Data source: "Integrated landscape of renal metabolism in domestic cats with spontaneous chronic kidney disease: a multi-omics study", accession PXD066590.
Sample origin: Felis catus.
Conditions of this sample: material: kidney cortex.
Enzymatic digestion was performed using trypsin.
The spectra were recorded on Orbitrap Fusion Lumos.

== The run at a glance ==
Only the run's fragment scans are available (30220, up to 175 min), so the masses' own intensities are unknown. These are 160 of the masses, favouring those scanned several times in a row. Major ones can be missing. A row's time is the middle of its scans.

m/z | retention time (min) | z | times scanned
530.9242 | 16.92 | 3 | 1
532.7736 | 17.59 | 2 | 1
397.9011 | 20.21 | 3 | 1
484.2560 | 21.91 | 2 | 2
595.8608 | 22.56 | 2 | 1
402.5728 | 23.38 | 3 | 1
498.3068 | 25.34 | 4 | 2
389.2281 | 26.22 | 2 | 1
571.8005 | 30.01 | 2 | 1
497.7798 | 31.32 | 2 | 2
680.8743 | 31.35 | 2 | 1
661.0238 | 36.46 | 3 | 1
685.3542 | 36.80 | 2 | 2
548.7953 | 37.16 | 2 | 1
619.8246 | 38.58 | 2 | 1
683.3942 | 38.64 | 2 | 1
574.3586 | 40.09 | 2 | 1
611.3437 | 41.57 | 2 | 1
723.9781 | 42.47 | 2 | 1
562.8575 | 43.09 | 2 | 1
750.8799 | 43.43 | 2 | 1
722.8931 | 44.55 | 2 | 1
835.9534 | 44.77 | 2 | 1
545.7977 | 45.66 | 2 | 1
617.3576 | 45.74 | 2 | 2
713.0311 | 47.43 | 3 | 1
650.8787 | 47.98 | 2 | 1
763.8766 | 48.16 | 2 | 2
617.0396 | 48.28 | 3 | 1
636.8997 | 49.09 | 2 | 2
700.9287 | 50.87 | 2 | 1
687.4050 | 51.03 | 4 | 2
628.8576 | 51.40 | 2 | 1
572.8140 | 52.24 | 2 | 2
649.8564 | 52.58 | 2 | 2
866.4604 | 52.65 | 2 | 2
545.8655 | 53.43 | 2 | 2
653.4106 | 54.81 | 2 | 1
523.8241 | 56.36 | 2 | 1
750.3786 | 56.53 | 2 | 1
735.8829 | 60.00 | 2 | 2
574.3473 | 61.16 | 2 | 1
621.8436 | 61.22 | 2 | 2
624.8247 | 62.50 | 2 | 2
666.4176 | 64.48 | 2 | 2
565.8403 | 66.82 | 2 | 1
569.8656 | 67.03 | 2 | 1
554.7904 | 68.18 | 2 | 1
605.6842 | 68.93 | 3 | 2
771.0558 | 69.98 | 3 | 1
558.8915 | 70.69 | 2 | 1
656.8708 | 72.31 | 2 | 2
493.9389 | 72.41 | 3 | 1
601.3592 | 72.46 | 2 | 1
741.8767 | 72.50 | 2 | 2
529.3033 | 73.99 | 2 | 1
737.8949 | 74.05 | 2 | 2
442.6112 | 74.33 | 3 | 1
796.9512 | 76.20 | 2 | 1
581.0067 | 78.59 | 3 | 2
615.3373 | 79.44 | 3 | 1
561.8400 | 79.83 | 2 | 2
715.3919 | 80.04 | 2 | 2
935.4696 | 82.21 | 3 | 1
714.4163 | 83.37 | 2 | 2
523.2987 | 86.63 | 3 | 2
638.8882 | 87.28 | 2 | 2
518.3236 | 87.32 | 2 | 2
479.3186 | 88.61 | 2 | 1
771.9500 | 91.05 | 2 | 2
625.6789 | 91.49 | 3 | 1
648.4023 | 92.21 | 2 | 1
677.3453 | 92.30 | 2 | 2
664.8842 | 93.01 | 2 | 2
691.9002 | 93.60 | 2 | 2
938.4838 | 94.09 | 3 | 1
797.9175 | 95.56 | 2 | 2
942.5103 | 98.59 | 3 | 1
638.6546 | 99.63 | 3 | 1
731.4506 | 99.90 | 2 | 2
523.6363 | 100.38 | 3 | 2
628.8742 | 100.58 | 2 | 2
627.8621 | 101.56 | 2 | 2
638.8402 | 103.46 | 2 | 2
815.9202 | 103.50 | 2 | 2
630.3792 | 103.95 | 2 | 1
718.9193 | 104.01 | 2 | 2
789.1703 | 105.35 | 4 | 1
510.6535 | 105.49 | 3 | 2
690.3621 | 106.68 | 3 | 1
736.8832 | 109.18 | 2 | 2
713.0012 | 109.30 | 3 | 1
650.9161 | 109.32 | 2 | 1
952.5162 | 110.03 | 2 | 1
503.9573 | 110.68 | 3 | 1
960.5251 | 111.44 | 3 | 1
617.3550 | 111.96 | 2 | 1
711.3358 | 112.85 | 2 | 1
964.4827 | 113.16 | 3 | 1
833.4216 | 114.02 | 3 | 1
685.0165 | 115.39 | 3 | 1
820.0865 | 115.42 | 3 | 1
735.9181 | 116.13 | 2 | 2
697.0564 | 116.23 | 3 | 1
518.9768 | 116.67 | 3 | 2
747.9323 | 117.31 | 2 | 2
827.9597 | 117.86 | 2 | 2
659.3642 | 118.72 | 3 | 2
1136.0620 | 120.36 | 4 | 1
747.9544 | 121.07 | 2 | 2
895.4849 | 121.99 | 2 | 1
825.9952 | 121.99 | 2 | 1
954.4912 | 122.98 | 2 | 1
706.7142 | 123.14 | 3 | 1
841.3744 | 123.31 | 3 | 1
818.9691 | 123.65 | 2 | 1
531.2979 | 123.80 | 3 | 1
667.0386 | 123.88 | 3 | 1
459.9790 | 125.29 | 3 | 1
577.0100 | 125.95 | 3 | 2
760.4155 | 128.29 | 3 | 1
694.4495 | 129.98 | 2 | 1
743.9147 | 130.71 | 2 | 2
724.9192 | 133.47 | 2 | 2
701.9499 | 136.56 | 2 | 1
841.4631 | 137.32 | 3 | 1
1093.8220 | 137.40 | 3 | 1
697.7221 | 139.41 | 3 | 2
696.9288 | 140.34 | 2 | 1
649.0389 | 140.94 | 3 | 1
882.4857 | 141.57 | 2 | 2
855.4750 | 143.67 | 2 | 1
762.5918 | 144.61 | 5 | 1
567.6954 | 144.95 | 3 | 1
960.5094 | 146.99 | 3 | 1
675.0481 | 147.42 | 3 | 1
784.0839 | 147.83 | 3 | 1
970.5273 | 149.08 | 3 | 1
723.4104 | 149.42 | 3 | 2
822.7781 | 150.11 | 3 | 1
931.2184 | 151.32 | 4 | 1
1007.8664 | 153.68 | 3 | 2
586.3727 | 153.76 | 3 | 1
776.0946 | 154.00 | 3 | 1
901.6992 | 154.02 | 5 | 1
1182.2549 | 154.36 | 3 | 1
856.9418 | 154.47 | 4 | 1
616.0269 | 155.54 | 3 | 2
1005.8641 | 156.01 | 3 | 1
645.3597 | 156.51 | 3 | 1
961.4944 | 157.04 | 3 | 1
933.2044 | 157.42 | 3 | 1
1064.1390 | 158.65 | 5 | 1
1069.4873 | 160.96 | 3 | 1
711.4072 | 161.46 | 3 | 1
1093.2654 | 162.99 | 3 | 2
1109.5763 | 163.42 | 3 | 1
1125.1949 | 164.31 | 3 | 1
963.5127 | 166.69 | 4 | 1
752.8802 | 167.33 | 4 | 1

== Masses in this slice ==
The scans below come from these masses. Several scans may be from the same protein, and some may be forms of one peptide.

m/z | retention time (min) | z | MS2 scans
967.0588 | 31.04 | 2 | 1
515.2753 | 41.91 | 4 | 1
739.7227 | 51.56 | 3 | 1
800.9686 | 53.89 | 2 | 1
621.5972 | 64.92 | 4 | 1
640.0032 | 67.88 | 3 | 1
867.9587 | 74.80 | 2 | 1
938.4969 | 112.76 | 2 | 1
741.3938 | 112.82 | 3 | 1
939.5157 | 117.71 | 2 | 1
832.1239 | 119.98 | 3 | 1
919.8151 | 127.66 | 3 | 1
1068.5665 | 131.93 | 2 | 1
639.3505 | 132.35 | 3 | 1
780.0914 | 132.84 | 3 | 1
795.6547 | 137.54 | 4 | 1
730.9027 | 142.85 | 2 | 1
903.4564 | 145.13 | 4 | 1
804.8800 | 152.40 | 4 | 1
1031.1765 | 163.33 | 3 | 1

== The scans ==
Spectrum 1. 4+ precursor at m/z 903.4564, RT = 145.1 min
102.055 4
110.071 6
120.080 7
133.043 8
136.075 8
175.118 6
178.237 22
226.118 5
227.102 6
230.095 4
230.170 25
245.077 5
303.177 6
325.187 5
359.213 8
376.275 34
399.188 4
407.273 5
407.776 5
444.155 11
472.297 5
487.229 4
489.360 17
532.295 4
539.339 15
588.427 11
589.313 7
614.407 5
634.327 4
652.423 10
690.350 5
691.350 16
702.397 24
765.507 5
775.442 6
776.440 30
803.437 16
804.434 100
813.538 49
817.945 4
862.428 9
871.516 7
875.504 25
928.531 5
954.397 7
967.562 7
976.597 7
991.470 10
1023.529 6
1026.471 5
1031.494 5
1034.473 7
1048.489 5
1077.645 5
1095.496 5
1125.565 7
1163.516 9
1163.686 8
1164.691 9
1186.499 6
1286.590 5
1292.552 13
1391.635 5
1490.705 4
Proposed peptide: (+229.16)-ASGSGLC(+57.02)EGDEVVSINGNPC(+57.02)ADLTYPQVIK(+229.16) at M+2 (very likely)
From: PDZ domain-containing protein (SYNPO2, A0ABI7XM53)
Peak labels:
102.06	immonium E
133.04	immonium C(cam)
136.08	immonium Y
230.17	intact tag
325.19	int PQV
376.28	y1
407.27	y5^2+
407.78	y5^2+ M+1
444.16	int PC(+57.02)AD
489.36	y2
532.30	b4
588.43	y3
589.31	b5
702.40	b6
813.54	y5
862.43	b7
976.60	y6
991.47	b8
1048.49	b9
1077.65	y7
1163.52	b10
1292.55	b11
1391.64	b12
1490.71	b13

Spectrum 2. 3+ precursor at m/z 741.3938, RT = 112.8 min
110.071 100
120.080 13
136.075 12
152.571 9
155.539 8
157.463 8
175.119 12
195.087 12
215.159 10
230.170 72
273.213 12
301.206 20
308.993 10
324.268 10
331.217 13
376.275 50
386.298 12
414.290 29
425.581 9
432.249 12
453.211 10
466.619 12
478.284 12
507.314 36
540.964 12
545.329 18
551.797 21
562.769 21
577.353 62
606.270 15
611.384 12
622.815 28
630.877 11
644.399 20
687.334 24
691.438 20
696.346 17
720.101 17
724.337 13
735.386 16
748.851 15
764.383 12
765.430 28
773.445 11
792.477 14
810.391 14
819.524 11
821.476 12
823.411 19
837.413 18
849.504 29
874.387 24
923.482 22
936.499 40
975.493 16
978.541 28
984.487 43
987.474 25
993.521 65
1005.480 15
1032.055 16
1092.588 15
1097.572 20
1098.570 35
Proposed peptide: (+229.16)-AIYPFDGHNEGTLAMK(+229.16) (near certain)
From: Formin-binding protein 1-like (FNBP1L, A0ABI7YD32)
Peak labels:
110.07	immonium H
120.08	immonium F
136.08	immonium Y
195.09	int GH
230.17	intact tag
273.21	a1
301.21	b1
376.28	y1
386.30	a2
414.29	b2
507.31	y2
577.35	b3
622.82	b9^2+
687.33	b10^2+
691.44	y4
735.39	prec-H2O^3+
792.48	y5
821.48	b5
823.41	y13^2+
849.50	y6
936.50	b6
978.54	y7
993.52	b7
1092.59	y8

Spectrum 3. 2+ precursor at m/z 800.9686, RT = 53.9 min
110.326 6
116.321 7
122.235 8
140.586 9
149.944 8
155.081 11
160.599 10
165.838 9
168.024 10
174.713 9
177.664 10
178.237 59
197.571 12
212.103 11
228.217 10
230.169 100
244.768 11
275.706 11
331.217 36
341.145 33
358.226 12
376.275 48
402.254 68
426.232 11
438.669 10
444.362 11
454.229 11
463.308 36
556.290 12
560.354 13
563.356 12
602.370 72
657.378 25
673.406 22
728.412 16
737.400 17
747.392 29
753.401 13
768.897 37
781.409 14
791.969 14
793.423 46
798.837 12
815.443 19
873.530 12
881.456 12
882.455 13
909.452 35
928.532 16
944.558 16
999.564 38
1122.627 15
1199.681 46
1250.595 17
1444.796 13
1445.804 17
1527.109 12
Proposed peptide: (+229.16)-TAPSAASLAPEK(+229.16) (near certain)
From: Leukocyte receptor cluster member 4 (MBOAT7, A0ABI8AN35)
Peak labels:
230.17	intact tag
331.22	b1
376.28	y1
402.25	b2
602.37	y3
657.38	b5
673.41	y4
728.41	b6
791.97	prec-H2O^2+
815.44	b7
873.53	y6
928.53	b8
944.56	y7
999.56	b9
1199.68	y10

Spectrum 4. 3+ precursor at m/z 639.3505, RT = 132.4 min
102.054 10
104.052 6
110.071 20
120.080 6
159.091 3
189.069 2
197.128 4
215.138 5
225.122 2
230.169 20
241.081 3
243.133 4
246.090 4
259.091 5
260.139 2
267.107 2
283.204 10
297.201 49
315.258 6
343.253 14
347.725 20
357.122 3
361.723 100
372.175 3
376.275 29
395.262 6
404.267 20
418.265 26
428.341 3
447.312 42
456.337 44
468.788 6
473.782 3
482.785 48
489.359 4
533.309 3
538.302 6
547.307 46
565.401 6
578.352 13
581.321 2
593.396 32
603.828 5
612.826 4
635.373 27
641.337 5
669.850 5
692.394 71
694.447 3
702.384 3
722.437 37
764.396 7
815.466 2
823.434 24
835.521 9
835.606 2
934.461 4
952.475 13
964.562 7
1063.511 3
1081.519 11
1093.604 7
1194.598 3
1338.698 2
Proposed peptide: (+229.16)-LIHEIEEMGGMAK(+229.16) (near certain)
From: Methylmalonyl-CoA mutase, mitochondrial (MMUT, A0ABI7YG47)
Peak labels:
102.05	immonium E
104.05	immonium M
110.07	immonium H
189.07	int MG
215.14	int EI-CO
225.12	int EI-H2O
230.17	intact tag
241.08	int EE-H2O
243.13	int EI
246.09	int MGG
259.09	int EE
267.11	int HE
297.20	b3^2+
315.26	a1
343.25	b1
361.72	b4^2+
372.18	int EIE
376.28	y1
418.27	b5^2+
428.34	a2
447.31	y2
456.34	b2
473.78	b6-H2O^2+
482.79	b6^2+
538.30	b7-H2O^2+
547.31	b7^2+
565.40	a3
578.35	y3
593.40	b3
603.83	b8-H2O^2+
612.83	b8^2+
635.37	y4
641.34	b9^2+
669.85	b10^2+
692.39	y5
694.45	a4
722.44	b4
823.43	y6
835.52	b5
934.46	y7-H2O
952.48	y7
964.56	b6
1063.51	y8-H2O
1081.52	y8
1093.60	b7
1194.60	y9
1338.70	b10

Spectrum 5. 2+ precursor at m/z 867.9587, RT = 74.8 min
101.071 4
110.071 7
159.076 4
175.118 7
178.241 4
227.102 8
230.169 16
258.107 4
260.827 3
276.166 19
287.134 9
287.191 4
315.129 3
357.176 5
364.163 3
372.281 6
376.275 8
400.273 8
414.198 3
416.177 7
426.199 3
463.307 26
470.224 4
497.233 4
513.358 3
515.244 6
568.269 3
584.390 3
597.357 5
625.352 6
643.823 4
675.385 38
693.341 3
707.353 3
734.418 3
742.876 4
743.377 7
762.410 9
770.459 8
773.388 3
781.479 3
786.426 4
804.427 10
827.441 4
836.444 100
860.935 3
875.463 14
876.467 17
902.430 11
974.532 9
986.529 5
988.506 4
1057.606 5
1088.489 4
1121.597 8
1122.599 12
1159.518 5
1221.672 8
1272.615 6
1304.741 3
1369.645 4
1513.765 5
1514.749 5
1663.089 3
Proposed peptide: TGQEVVFVAEPDSK(+229.16) (near certain)
From: Dolichyl-diphosphooligosaccharide--protein glycosyltransferase subunit 2 (RPN2, A0ABI8AH34)
Peak labels:
101.07	immonium Q
159.08	b2
230.17	intact tag
287.13	b3
315.13	int GQE
357.18	int QEV
376.28	y1
414.20	int GQEV
416.18	b4
463.31	y2
497.23	b5-H2O
515.24	b5
675.39	y4
743.38	b7-H2O
804.43	y5
875.46	y6
974.53	y7
1121.60	y8
1272.62	b12

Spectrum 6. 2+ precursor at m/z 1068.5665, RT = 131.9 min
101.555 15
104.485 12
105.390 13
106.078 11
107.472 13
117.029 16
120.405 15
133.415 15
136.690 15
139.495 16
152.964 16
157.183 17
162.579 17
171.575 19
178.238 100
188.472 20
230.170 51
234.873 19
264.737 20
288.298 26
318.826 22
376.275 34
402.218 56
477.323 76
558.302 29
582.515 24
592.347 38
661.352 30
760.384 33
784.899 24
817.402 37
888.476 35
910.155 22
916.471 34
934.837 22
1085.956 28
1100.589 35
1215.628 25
Proposed peptide: (+229.16)-GDVGMAGVAIDTVEDTK(+229.16) (near certain)
From: Methylmalonyl-CoA mutase, mitochondrial (MMUT, A0ABI7YG47)
Peak labels:
230.17	intact tag
376.28	y1
402.22	b2
477.32	y2
558.30	b4
592.35	y3
760.38	b6
817.40	b7
888.48	a8
916.47	b8
1100.59	b10
1215.63	b11

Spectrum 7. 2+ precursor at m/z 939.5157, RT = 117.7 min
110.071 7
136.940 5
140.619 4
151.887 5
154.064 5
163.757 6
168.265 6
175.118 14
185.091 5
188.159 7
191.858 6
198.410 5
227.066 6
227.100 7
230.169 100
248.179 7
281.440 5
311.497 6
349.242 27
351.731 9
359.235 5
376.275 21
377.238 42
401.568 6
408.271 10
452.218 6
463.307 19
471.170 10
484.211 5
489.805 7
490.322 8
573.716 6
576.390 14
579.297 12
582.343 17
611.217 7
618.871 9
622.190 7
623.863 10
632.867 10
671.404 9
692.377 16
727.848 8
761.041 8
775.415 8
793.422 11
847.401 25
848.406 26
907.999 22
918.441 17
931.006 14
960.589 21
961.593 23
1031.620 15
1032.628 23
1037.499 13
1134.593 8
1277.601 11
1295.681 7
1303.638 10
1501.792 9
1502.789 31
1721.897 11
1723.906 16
Proposed peptide: (+229.16)-FPEEDAPSTVLSK(+229.16) (near certain)
From: Dolichyl-diphosphooligosaccharide--protein glycosyltransferase subunit 2 (RPN2, A0ABI8AH34)
Peak labels:
230.17	intact tag
349.24	a1
376.28	y1
377.24	b1
463.31	y2
471.17	int PEED
576.39	y3
847.40	b5
848.41	b5 M+1
918.44	b6
931.01	prec-NH3^2+
960.59	y7
961.59	y7 M+1
1031.62	y8
1501.79	y12

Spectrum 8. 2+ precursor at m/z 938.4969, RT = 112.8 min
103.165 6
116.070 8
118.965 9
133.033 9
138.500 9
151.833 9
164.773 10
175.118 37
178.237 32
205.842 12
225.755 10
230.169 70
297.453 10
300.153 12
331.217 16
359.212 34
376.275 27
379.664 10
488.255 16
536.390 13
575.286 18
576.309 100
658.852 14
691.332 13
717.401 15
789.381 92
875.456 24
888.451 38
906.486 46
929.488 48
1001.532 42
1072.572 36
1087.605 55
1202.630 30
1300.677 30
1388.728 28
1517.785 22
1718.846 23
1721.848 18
Proposed peptide: (+229.16)-EESVDVLAIDNTSVR (near certain)
From: Methylmalonyl-CoA mutase, mitochondrial (MMUT, A0ABI7YG47)
Peak labels:
175.12	y1
230.17	intact tag
300.15	int AID
331.22	a1
359.21	b1
488.26	b2
575.29	b3
576.31	y5
691.33	y6
789.38	b5
875.46	y8
888.45	b6
929.49	prec-H2O^2+
1001.53	b7
1072.57	b8
1087.61	y10
1202.63	y11
1300.68	b10
1388.73	y13
1517.79	y14

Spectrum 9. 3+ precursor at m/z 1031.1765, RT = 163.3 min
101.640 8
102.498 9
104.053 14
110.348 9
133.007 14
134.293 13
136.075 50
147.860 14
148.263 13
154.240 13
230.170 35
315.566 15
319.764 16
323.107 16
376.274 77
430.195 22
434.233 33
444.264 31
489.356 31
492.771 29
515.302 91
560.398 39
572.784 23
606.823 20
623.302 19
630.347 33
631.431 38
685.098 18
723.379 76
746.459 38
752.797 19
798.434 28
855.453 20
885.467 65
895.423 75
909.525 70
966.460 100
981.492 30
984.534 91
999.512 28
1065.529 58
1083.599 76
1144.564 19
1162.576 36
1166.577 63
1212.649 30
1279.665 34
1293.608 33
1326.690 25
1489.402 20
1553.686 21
Proposed peptide: (+229.16)-VADPWGGSYMMESLTNDVYDAALK(+229.16) (near certain)
From: Methylmalonyl-CoA mutase, mitochondrial (MMUT, A0ABI7YG47)
Peak labels:
104.05	immonium M
136.08	immonium Y
230.17	intact tag
376.27	y1
430.20	int TNDV
489.36	y2
515.30	b3
560.40	y3
631.43	y4
746.46	y5
798.43	b5
855.45	b6
909.53	y6
981.49	b8-H2O
999.51	b8
1144.56	b9-H2O
1162.58	b9
1293.61	b10
1553.69	b12

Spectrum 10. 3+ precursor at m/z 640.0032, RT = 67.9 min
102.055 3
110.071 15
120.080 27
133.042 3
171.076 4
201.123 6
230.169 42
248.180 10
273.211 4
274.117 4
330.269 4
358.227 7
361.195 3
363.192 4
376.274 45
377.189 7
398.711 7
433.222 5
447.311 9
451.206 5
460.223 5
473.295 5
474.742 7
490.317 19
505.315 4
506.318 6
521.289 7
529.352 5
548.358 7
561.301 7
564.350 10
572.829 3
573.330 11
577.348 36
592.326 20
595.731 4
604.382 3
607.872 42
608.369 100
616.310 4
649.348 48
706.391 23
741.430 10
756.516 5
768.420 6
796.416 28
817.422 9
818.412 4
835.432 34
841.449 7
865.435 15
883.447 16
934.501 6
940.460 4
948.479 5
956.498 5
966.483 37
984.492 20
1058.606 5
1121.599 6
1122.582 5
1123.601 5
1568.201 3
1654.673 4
Proposed peptide: (+229.16)-QYAGFSTVEESNK(+229.16) (near certain)
From: Methylmalonyl-CoA mutase, mitochondrial (MMUT, A0ABI7YG47)
Peak labels:
102.06	immonium E
120.08	immonium F
201.12	int TV
230.17	intact tag
358.23	b1
376.27	y1
473.30	y2-NH3
490.32	y2
521.29	b2
577.35	y3
592.33	b3
649.35	b4
706.39	y4
768.42	a5
796.42	b5
817.42	y5-H2O
818.41	y5-NH3
835.43	y5
865.44	b6-H2O
883.45	b6
934.50	y6
956.50	a7
966.48	b7-H2O
984.49	b7
1122.58	y8

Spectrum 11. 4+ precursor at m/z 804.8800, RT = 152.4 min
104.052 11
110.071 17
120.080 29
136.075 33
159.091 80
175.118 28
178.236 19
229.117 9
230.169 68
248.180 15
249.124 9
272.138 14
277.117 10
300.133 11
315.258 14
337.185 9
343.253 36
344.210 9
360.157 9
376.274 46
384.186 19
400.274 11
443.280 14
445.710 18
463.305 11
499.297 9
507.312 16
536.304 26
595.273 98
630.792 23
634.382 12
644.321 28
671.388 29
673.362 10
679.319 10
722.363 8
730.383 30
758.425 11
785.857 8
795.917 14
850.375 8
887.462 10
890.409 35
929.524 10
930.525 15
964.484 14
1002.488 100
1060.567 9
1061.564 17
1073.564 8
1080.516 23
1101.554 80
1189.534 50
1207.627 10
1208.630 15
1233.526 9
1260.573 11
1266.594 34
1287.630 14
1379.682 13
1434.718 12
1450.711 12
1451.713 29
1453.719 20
Proposed peptide: (+229.16)-NVLDSEDVWMVEFYAPW(+15.99)C(+57.02)GHC(+57.02)K(+229.16) (very likely); alternatively (+229.16)-NVLDSEDVWMVEFYAP(+15.99)WC(+57.02)GHC(+57.02)K(+229.16) (long shot)
From: Protein disulfide-isomerase A6 (PDIA6, A0ABI7X3W3)
Peak labels (top candidate):
104.05	immonium M
110.07	immonium H
120.08	immonium F
136.08	immonium Y
159.09	immonium W
229.12	int LD
230.17	intact tag
249.12	int EF-CO
272.14	int PW(+15.99)-CO
277.12	int EF
300.13	int PW(+15.99)
337.19	y3^2+
344.21	b1
360.16	int MVE
376.27	y1
443.28	b2
445.71	y5^2+
536.30	y2
595.27	y7^2+
630.79	y8^2+
671.39	b4
673.36	y3
730.38	y4
758.43	b5
785.86	y10^2+
850.38	y11^2+
887.46	b6
890.41	y5
1002.49	b7
1073.56	a8
1101.55	b8
1189.53	y7
1260.57	y8
1287.63	b9

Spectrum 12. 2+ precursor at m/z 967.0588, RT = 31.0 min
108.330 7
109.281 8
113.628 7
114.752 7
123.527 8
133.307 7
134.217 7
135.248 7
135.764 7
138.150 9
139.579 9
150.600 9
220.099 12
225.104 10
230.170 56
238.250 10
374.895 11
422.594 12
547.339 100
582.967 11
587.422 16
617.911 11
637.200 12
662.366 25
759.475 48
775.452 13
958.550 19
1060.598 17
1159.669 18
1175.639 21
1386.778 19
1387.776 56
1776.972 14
Proposed peptide: (+229.16)-K(+229.16)GDHYVLN(+0.98)GNK(+229.16) (near certain)
From: Isovaleryl-CoA dehydrogenase, mitochondrial (IVD, A0ABI7Y7Z3)
Peak labels:
230.17	intact tag
547.34	y3
587.42	b1
662.37	y4
759.48	b3
775.45	y5
958.55	prec-NH3^2+
1386.78	b8

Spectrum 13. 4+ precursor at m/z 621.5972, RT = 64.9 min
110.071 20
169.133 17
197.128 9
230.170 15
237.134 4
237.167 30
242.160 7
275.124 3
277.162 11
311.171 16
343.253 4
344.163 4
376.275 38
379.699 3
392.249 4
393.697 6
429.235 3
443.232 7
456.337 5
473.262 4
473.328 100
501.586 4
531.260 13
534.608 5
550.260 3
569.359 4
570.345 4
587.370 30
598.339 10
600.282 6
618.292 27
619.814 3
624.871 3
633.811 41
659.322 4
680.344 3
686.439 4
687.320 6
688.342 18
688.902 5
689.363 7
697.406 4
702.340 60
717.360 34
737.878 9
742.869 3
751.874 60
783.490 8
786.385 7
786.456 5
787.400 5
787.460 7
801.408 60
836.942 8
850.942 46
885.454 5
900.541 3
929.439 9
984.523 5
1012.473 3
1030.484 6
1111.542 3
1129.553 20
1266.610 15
Proposed peptide: (+229.16)-GEDSVPDTVHHVVVPVNPK(+229.16) (near certain)
From: ATP-dependent RNA helicase (DDX1, A0ABI7X6H9)
Peak labels:
110.07	immonium H
169.13	int VP-CO
197.13	int VP
230.17	intact tag
237.13	int VH
237.17	y2^2+
275.12	int HH
311.17	int PVN
376.28	y1
392.25	y5^2+
473.26	int VHHV
473.33	y2
501.59	b12^3+
531.26	b3
534.61	b13^3+
550.26	int PDTVH
569.36	y3-H2O
570.35	y3-NH3
587.37	y3
600.28	b4-H2O
618.29	b4
633.81	b10^2+
686.44	y4
687.32	int PDTVHH
689.36	a5
702.34	b11^2+
717.36	b5
742.87	b12-H2O^2+
751.87	b12^2+
783.49	y5
801.41	b13^2+
850.94	b14^2+
929.44	b7
1012.47	b8-H2O
1030.48	b8
1111.54	b9-H2O
1129.55	b9
1266.61	b10

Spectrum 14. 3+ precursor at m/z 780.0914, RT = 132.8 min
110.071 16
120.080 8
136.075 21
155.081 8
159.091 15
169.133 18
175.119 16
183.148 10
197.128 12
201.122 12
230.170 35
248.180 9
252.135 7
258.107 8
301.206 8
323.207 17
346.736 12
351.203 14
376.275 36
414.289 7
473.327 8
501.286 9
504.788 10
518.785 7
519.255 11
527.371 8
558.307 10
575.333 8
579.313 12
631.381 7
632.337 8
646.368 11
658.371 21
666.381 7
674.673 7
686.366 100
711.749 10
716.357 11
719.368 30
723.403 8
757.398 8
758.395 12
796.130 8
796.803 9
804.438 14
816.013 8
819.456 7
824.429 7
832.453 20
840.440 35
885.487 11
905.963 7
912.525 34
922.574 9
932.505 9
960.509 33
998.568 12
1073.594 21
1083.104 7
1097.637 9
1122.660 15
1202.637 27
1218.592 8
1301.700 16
Proposed peptide: (+229.16)-AEAGQPGPVVELQLSLSQER at M+1 (near certain)
From: PDZ domain-containing protein (SYNPO2, A0ABI7XM53)
Peak labels:
175.12	y1
230.17	intact tag
252.14	int PGP
258.11	int EAG
301.21	b1
351.20	int PGPV
501.29	b3
519.26	y4
558.31	b4
579.31	int PGPVVE
632.34	y5
658.37	a5
666.38	int PVVELQ
686.37	b5
719.37	y6
832.45	y7
840.44	b7
960.51	y8
1073.59	y9
1202.64	y10
1301.70	y11

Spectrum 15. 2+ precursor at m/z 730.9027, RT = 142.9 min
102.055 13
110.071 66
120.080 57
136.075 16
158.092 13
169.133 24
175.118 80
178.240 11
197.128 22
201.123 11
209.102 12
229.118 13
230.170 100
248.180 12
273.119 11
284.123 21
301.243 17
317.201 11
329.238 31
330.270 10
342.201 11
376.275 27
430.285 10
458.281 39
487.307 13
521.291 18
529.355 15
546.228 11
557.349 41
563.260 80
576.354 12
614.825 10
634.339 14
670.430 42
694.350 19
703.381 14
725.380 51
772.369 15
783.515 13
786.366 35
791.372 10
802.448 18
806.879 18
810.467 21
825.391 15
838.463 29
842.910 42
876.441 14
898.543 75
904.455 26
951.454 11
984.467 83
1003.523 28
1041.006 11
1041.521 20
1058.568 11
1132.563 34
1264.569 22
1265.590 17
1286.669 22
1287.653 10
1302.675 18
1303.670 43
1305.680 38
Proposed peptide: (+229.16)-VEVILDC(+57.02)LDR (near certain)
From: PDZ domain-containing protein (SYNPO2, A0ABI7XM53)
Peak labels:
102.06	immonium E
158.09	y1-NH3
175.12	y1
230.17	intact tag
273.12	y2-NH3
301.24	a1
329.24	b1
342.20	int EVI
430.29	a2
458.28	b2
529.36	a3
546.23	y4-NH3
557.35	b3
563.26	y4
670.43	b4
783.52	b5
791.37	y6
898.54	b6
904.46	y7
1003.52	y8
1058.57	b7
1132.56	y9
Probable second peptide in the scan: (+229.16)-YGAFGLPVTVAHLDGQTHMLFGSDR [z=4] - b3 521.29, y6 694.35, b5 725.38, y7 825.39, b6 838.46

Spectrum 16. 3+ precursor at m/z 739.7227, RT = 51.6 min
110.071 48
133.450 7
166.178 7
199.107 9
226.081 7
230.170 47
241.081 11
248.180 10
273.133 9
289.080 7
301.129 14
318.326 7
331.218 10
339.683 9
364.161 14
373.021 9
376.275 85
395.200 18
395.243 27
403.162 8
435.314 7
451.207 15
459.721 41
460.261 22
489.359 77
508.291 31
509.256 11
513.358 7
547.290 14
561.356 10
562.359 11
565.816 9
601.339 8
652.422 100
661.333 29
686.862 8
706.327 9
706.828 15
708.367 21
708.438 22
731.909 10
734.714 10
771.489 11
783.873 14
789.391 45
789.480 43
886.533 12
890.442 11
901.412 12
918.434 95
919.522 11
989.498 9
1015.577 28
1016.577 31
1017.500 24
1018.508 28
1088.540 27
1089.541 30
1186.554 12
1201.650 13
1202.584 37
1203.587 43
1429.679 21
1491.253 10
Proposed peptide: (+229.16)-TESNQEVANPEHYIK(+229.16) (near certain)
From: Eukaryotic translation initiation factor 4E (EIF4E, A0ABI8A062)
Peak labels:
110.07	immonium H
230.17	intact tag
273.13	int HY-CO
301.13	int HY
331.22	b1
364.16	int PEH
376.28	y1
395.24	y4^2+
460.26	b2
489.36	y2
508.29	y6^2+
547.29	b3
652.42	y3
661.33	b4
789.39	b5
789.48	y4
890.44	a6
901.41	b6-NH3
918.43	b6
1015.58	y6
1016.58	y6 M+1
1017.50	b7
1018.51	b7 M+1
1088.54	b8
1089.54	b8 M+1
1202.58	b9
1203.59	b9 M+1

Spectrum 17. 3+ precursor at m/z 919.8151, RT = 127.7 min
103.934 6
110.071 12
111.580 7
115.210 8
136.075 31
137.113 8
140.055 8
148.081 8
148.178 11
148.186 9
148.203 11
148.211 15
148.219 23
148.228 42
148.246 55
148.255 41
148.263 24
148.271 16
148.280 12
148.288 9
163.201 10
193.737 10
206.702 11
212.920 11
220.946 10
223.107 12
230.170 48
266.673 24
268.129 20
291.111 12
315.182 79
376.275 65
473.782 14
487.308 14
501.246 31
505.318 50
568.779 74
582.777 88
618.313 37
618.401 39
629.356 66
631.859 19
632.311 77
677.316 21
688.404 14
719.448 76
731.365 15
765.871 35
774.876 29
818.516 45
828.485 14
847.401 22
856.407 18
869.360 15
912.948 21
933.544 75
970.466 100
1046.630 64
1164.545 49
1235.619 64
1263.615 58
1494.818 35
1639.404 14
Proposed peptide: (+229.16)-RQN(+0.98)GEEGYVPTSYIDVTLEK(+229.16) (near certain)
From: Formin-binding protein 1-like (FNBP1L, A0ABI7YD32)
Peak labels:
136.08	immonium Y
230.17	intact tag
315.18	b3^2+
376.28	y1
487.31	y2-H2O
501.25	b7^2+
505.32	y2
582.78	b8^2+
618.40	y3
629.36	b3
632.31	b9^2+
677.32	int PTSYID
719.45	y4
731.37	b11^2+
765.87	b12-H2O^2+
774.88	b12^2+
818.52	y5
847.40	b13-H2O^2+
856.41	b13^2+
912.95	b14^2+
933.54	y6
970.47	b15^2+
1046.63	y7
1164.55	b8
1235.62	a9
1263.62	b9
1494.82	y11

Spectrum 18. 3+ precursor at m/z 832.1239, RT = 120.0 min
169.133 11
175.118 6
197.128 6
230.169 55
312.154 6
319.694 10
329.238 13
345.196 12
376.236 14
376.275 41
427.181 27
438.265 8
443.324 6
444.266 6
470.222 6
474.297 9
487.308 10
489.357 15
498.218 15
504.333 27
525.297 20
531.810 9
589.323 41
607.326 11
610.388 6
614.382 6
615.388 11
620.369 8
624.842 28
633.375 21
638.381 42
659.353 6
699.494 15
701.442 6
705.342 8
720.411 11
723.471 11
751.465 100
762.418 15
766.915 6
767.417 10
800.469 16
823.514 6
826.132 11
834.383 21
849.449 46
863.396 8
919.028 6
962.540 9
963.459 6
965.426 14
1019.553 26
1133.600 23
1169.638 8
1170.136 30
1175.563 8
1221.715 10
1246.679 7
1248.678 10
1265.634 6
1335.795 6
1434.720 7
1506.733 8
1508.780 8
Proposed peptide: (+229.16)-AHSLLPVDDAINGLSEEQK(+229.16) (near certain)
From: Isovaleryl-CoA dehydrogenase, mitochondrial (IVD, A0ABI7Y7Z3)
Peak labels:
169.13	int PV-CO
197.13	int PV
230.17	intact tag
312.15	int PVD
319.69	b4^2+
376.24	b5^2+
376.28	y1
427.18	int PVDD
438.27	b2
474.30	b7^2+
487.31	y2-NH3
498.22	int PVDDA
504.33	y2
525.30	b3
531.81	b8^2+
589.32	b9^2+
610.39	a4
620.37	b4-H2O
624.84	b10^2+
633.38	y3
638.38	b4
723.47	a5
751.47	b5
762.42	y4
766.92	b13^2+
767.42	b13^2+ M+1
849.45	y5
962.54	y6
1019.55	y7
1133.60	y8
1246.68	y9
1248.68	b10

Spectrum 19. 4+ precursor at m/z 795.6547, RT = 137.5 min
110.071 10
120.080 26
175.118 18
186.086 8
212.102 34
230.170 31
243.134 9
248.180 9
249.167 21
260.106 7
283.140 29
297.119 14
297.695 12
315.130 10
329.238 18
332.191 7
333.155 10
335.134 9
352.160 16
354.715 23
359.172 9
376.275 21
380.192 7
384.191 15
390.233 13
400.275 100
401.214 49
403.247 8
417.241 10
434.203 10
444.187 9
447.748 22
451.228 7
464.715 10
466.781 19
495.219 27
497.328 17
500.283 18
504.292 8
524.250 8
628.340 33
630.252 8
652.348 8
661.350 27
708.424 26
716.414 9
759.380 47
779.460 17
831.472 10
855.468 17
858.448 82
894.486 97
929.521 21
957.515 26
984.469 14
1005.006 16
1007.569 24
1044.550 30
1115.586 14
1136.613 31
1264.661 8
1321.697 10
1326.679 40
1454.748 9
Proposed peptide: (+229.16)-VAPPNADLEQGFQEGAPNASVVMQVPER (near certain)
From: Mitochondrial fission factor (MFF, A0ABI7ZZE7)
Peak labels:
120.08	immonium F
175.12	y1
186.09	int NA
212.10	int PN
230.17	intact tag
243.13	int LE
260.11	int MQ
283.14	int PNA
297.12	int EQG-H2O
315.13	int EQG
329.24	b1
333.16	int QGF
359.17	int VMQ
380.19	y6^2+
384.19	y3-NH3
400.28	b2
401.21	y3
495.22	int PPNAD
497.33	b3
500.28	y4
628.34	y5
708.42	b5
759.38	y6
779.46	b6
858.45	y7
894.49	b7
957.52	y8
1007.57	b8
1044.55	y9
1115.59	y10
1136.61	b9
1264.66	b10
1321.70	b11
1326.68	y12
1454.75	y14

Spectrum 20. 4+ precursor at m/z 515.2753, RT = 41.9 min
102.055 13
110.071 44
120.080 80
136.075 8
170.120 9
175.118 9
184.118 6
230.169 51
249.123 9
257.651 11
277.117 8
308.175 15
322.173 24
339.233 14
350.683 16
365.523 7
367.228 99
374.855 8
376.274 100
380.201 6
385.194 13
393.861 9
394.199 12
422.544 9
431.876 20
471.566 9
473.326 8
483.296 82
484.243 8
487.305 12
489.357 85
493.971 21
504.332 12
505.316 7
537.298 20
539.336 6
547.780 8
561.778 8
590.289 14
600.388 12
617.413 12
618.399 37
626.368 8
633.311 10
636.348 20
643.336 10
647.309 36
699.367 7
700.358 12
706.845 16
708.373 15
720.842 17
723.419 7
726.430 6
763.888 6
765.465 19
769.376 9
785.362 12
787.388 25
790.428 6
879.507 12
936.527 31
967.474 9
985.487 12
Proposed peptide: (+229.16)-HFEGSPTHGNFELK(+229.16) (near certain)
From: Prostaglandin reductase 1 (PTGR1, A0ABI7WHF4)
Peak labels:
102.06	immonium E
110.07	immonium H
120.08	immonium F
184.12	b1^2+
230.17	intact tag
249.12	int FE-CO
257.65	b2^2+
277.12	int FE
322.17	b3^2+
339.23	a1
350.68	b4^2+
367.23	b1
374.86	b8^3+
376.27	y1
385.19	b5-H2O^2+
393.86	b9^3+
394.20	b5^2+
431.88	b10^3+
484.24	b7-H2O^2+
489.36	y2
537.30	y7^2+
561.78	b8^2+
590.29	b9^2+
600.39	y3-H2O
618.40	y3
636.35	y9^2+
643.34	b3
647.31	b10^2+
699.37	y11-H2O^2+
700.36	b4
708.37	y11^2+
720.84	b11^2+
763.89	y12-H2O^2+
765.47	y4
769.38	b5-H2O
785.36	b12^2+
787.39	b5
879.51	y5
936.53	y6
967.47	b7-H2O
985.49	b7

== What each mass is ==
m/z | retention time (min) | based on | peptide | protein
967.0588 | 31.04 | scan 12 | (+229.16)-K(+229.16)GDHYVLN(+0.98)GNK(+229.16) | IVD
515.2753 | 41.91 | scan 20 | (+229.16)-HFEGSPTHGNFELK(+229.16) | PTGR1
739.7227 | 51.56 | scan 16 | (+229.16)-TESNQEVANPEHYIK(+229.16) | EIF4E
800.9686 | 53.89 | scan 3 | (+229.16)-TAPSAASLAPEK(+229.16) | MBOAT7
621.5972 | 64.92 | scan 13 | (+229.16)-GEDSVPDTVHHVVVPVNPK(+229.16) | DDX1
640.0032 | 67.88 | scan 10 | (+229.16)-QYAGFSTVEESNK(+229.16) | MMUT
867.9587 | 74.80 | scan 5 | TGQEVVFVAEPDSK(+229.16) | RPN2
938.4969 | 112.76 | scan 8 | (+229.16)-EESVDVLAIDNTSVR | MMUT
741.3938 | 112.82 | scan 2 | (+229.16)-AIYPFDGHNEGTLAMK(+229.16) | FNBP1L
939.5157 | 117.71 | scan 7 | (+229.16)-FPEEDAPSTVLSK(+229.16) | RPN2
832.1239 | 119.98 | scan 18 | (+229.16)-AHSLLPVDDAINGLSEEQK(+229.16) | IVD
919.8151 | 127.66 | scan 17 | (+229.16)-RQN(+0.98)GEEGYVPTSYIDVTLEK(+229.16) | FNBP1L
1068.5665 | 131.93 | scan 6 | (+229.16)-GDVGMAGVAIDTVEDTK(+229.16) | MMUT
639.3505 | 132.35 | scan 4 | (+229.16)-LIHEIEEMGGMAK(+229.16) | MMUT
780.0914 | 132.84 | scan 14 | (+229.16)-AEAGQPGPVVELQLSLSQER at M+1 | SYNPO2
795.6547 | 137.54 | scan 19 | (+229.16)-VAPPNADLEQGFQEGAPNASVVMQVPER | MFF
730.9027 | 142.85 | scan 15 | (+229.16)-VEVILDC(+57.02)LDR | SYNPO2
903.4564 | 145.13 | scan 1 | (+229.16)-ASGSGLC(+57.02)EGDEVVSINGNPC(+57.02)ADLTYPQVIK(+229.16) at M+2 | SYNPO2
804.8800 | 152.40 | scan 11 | (+229.16)-NVLDSEDVWMVEFYAPW(+15.99)C(+57.02)GHC(+57.02)K(+229.16) (site uncertain) | PDIA6
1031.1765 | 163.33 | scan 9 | (+229.16)-VADPWGGSYMMESLTNDVYDAALK(+229.16) | MMUT

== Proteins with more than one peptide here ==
- Scans 1, 14 and 15: 3 peptides of PDZ domain-containing protein (SYNPO2, A0ABI7XM53). These scans cover residues 42-71, 188-207 and 284-293 of its 1210 residues.
- Scans 2 and 17: 2 peptides of Formin-binding protein 1-like (FNBP1L, A0ABI7YD32). These scans cover residues 545-560 and 581-600 of its 609 residues.
- Scans 4, 6, 8, 9 and 10: 5 peptides of Methylmalonyl-CoA mutase, mitochondrial (MMUT, A0ABI7YG47). These scans cover residues 109-121, 155-171, 421-457 and 497-511 of its 769 residues.
- Scans 5 and 7: 2 peptides of Dolichyl-diphosphooligosaccharide--protein glycosyltransferase subunit 2 (RPN2, A0ABI8AH34). These scans cover residues 485-498 and 547-559 of its 673 residues.
- Scans 12 and 18: 2 peptides of Isovaleryl-CoA dehydrogenase, mitochondrial (IVD, A0ABI7Y7Z3). These scans cover residues 35-53 and 189-199 of its 429 residues.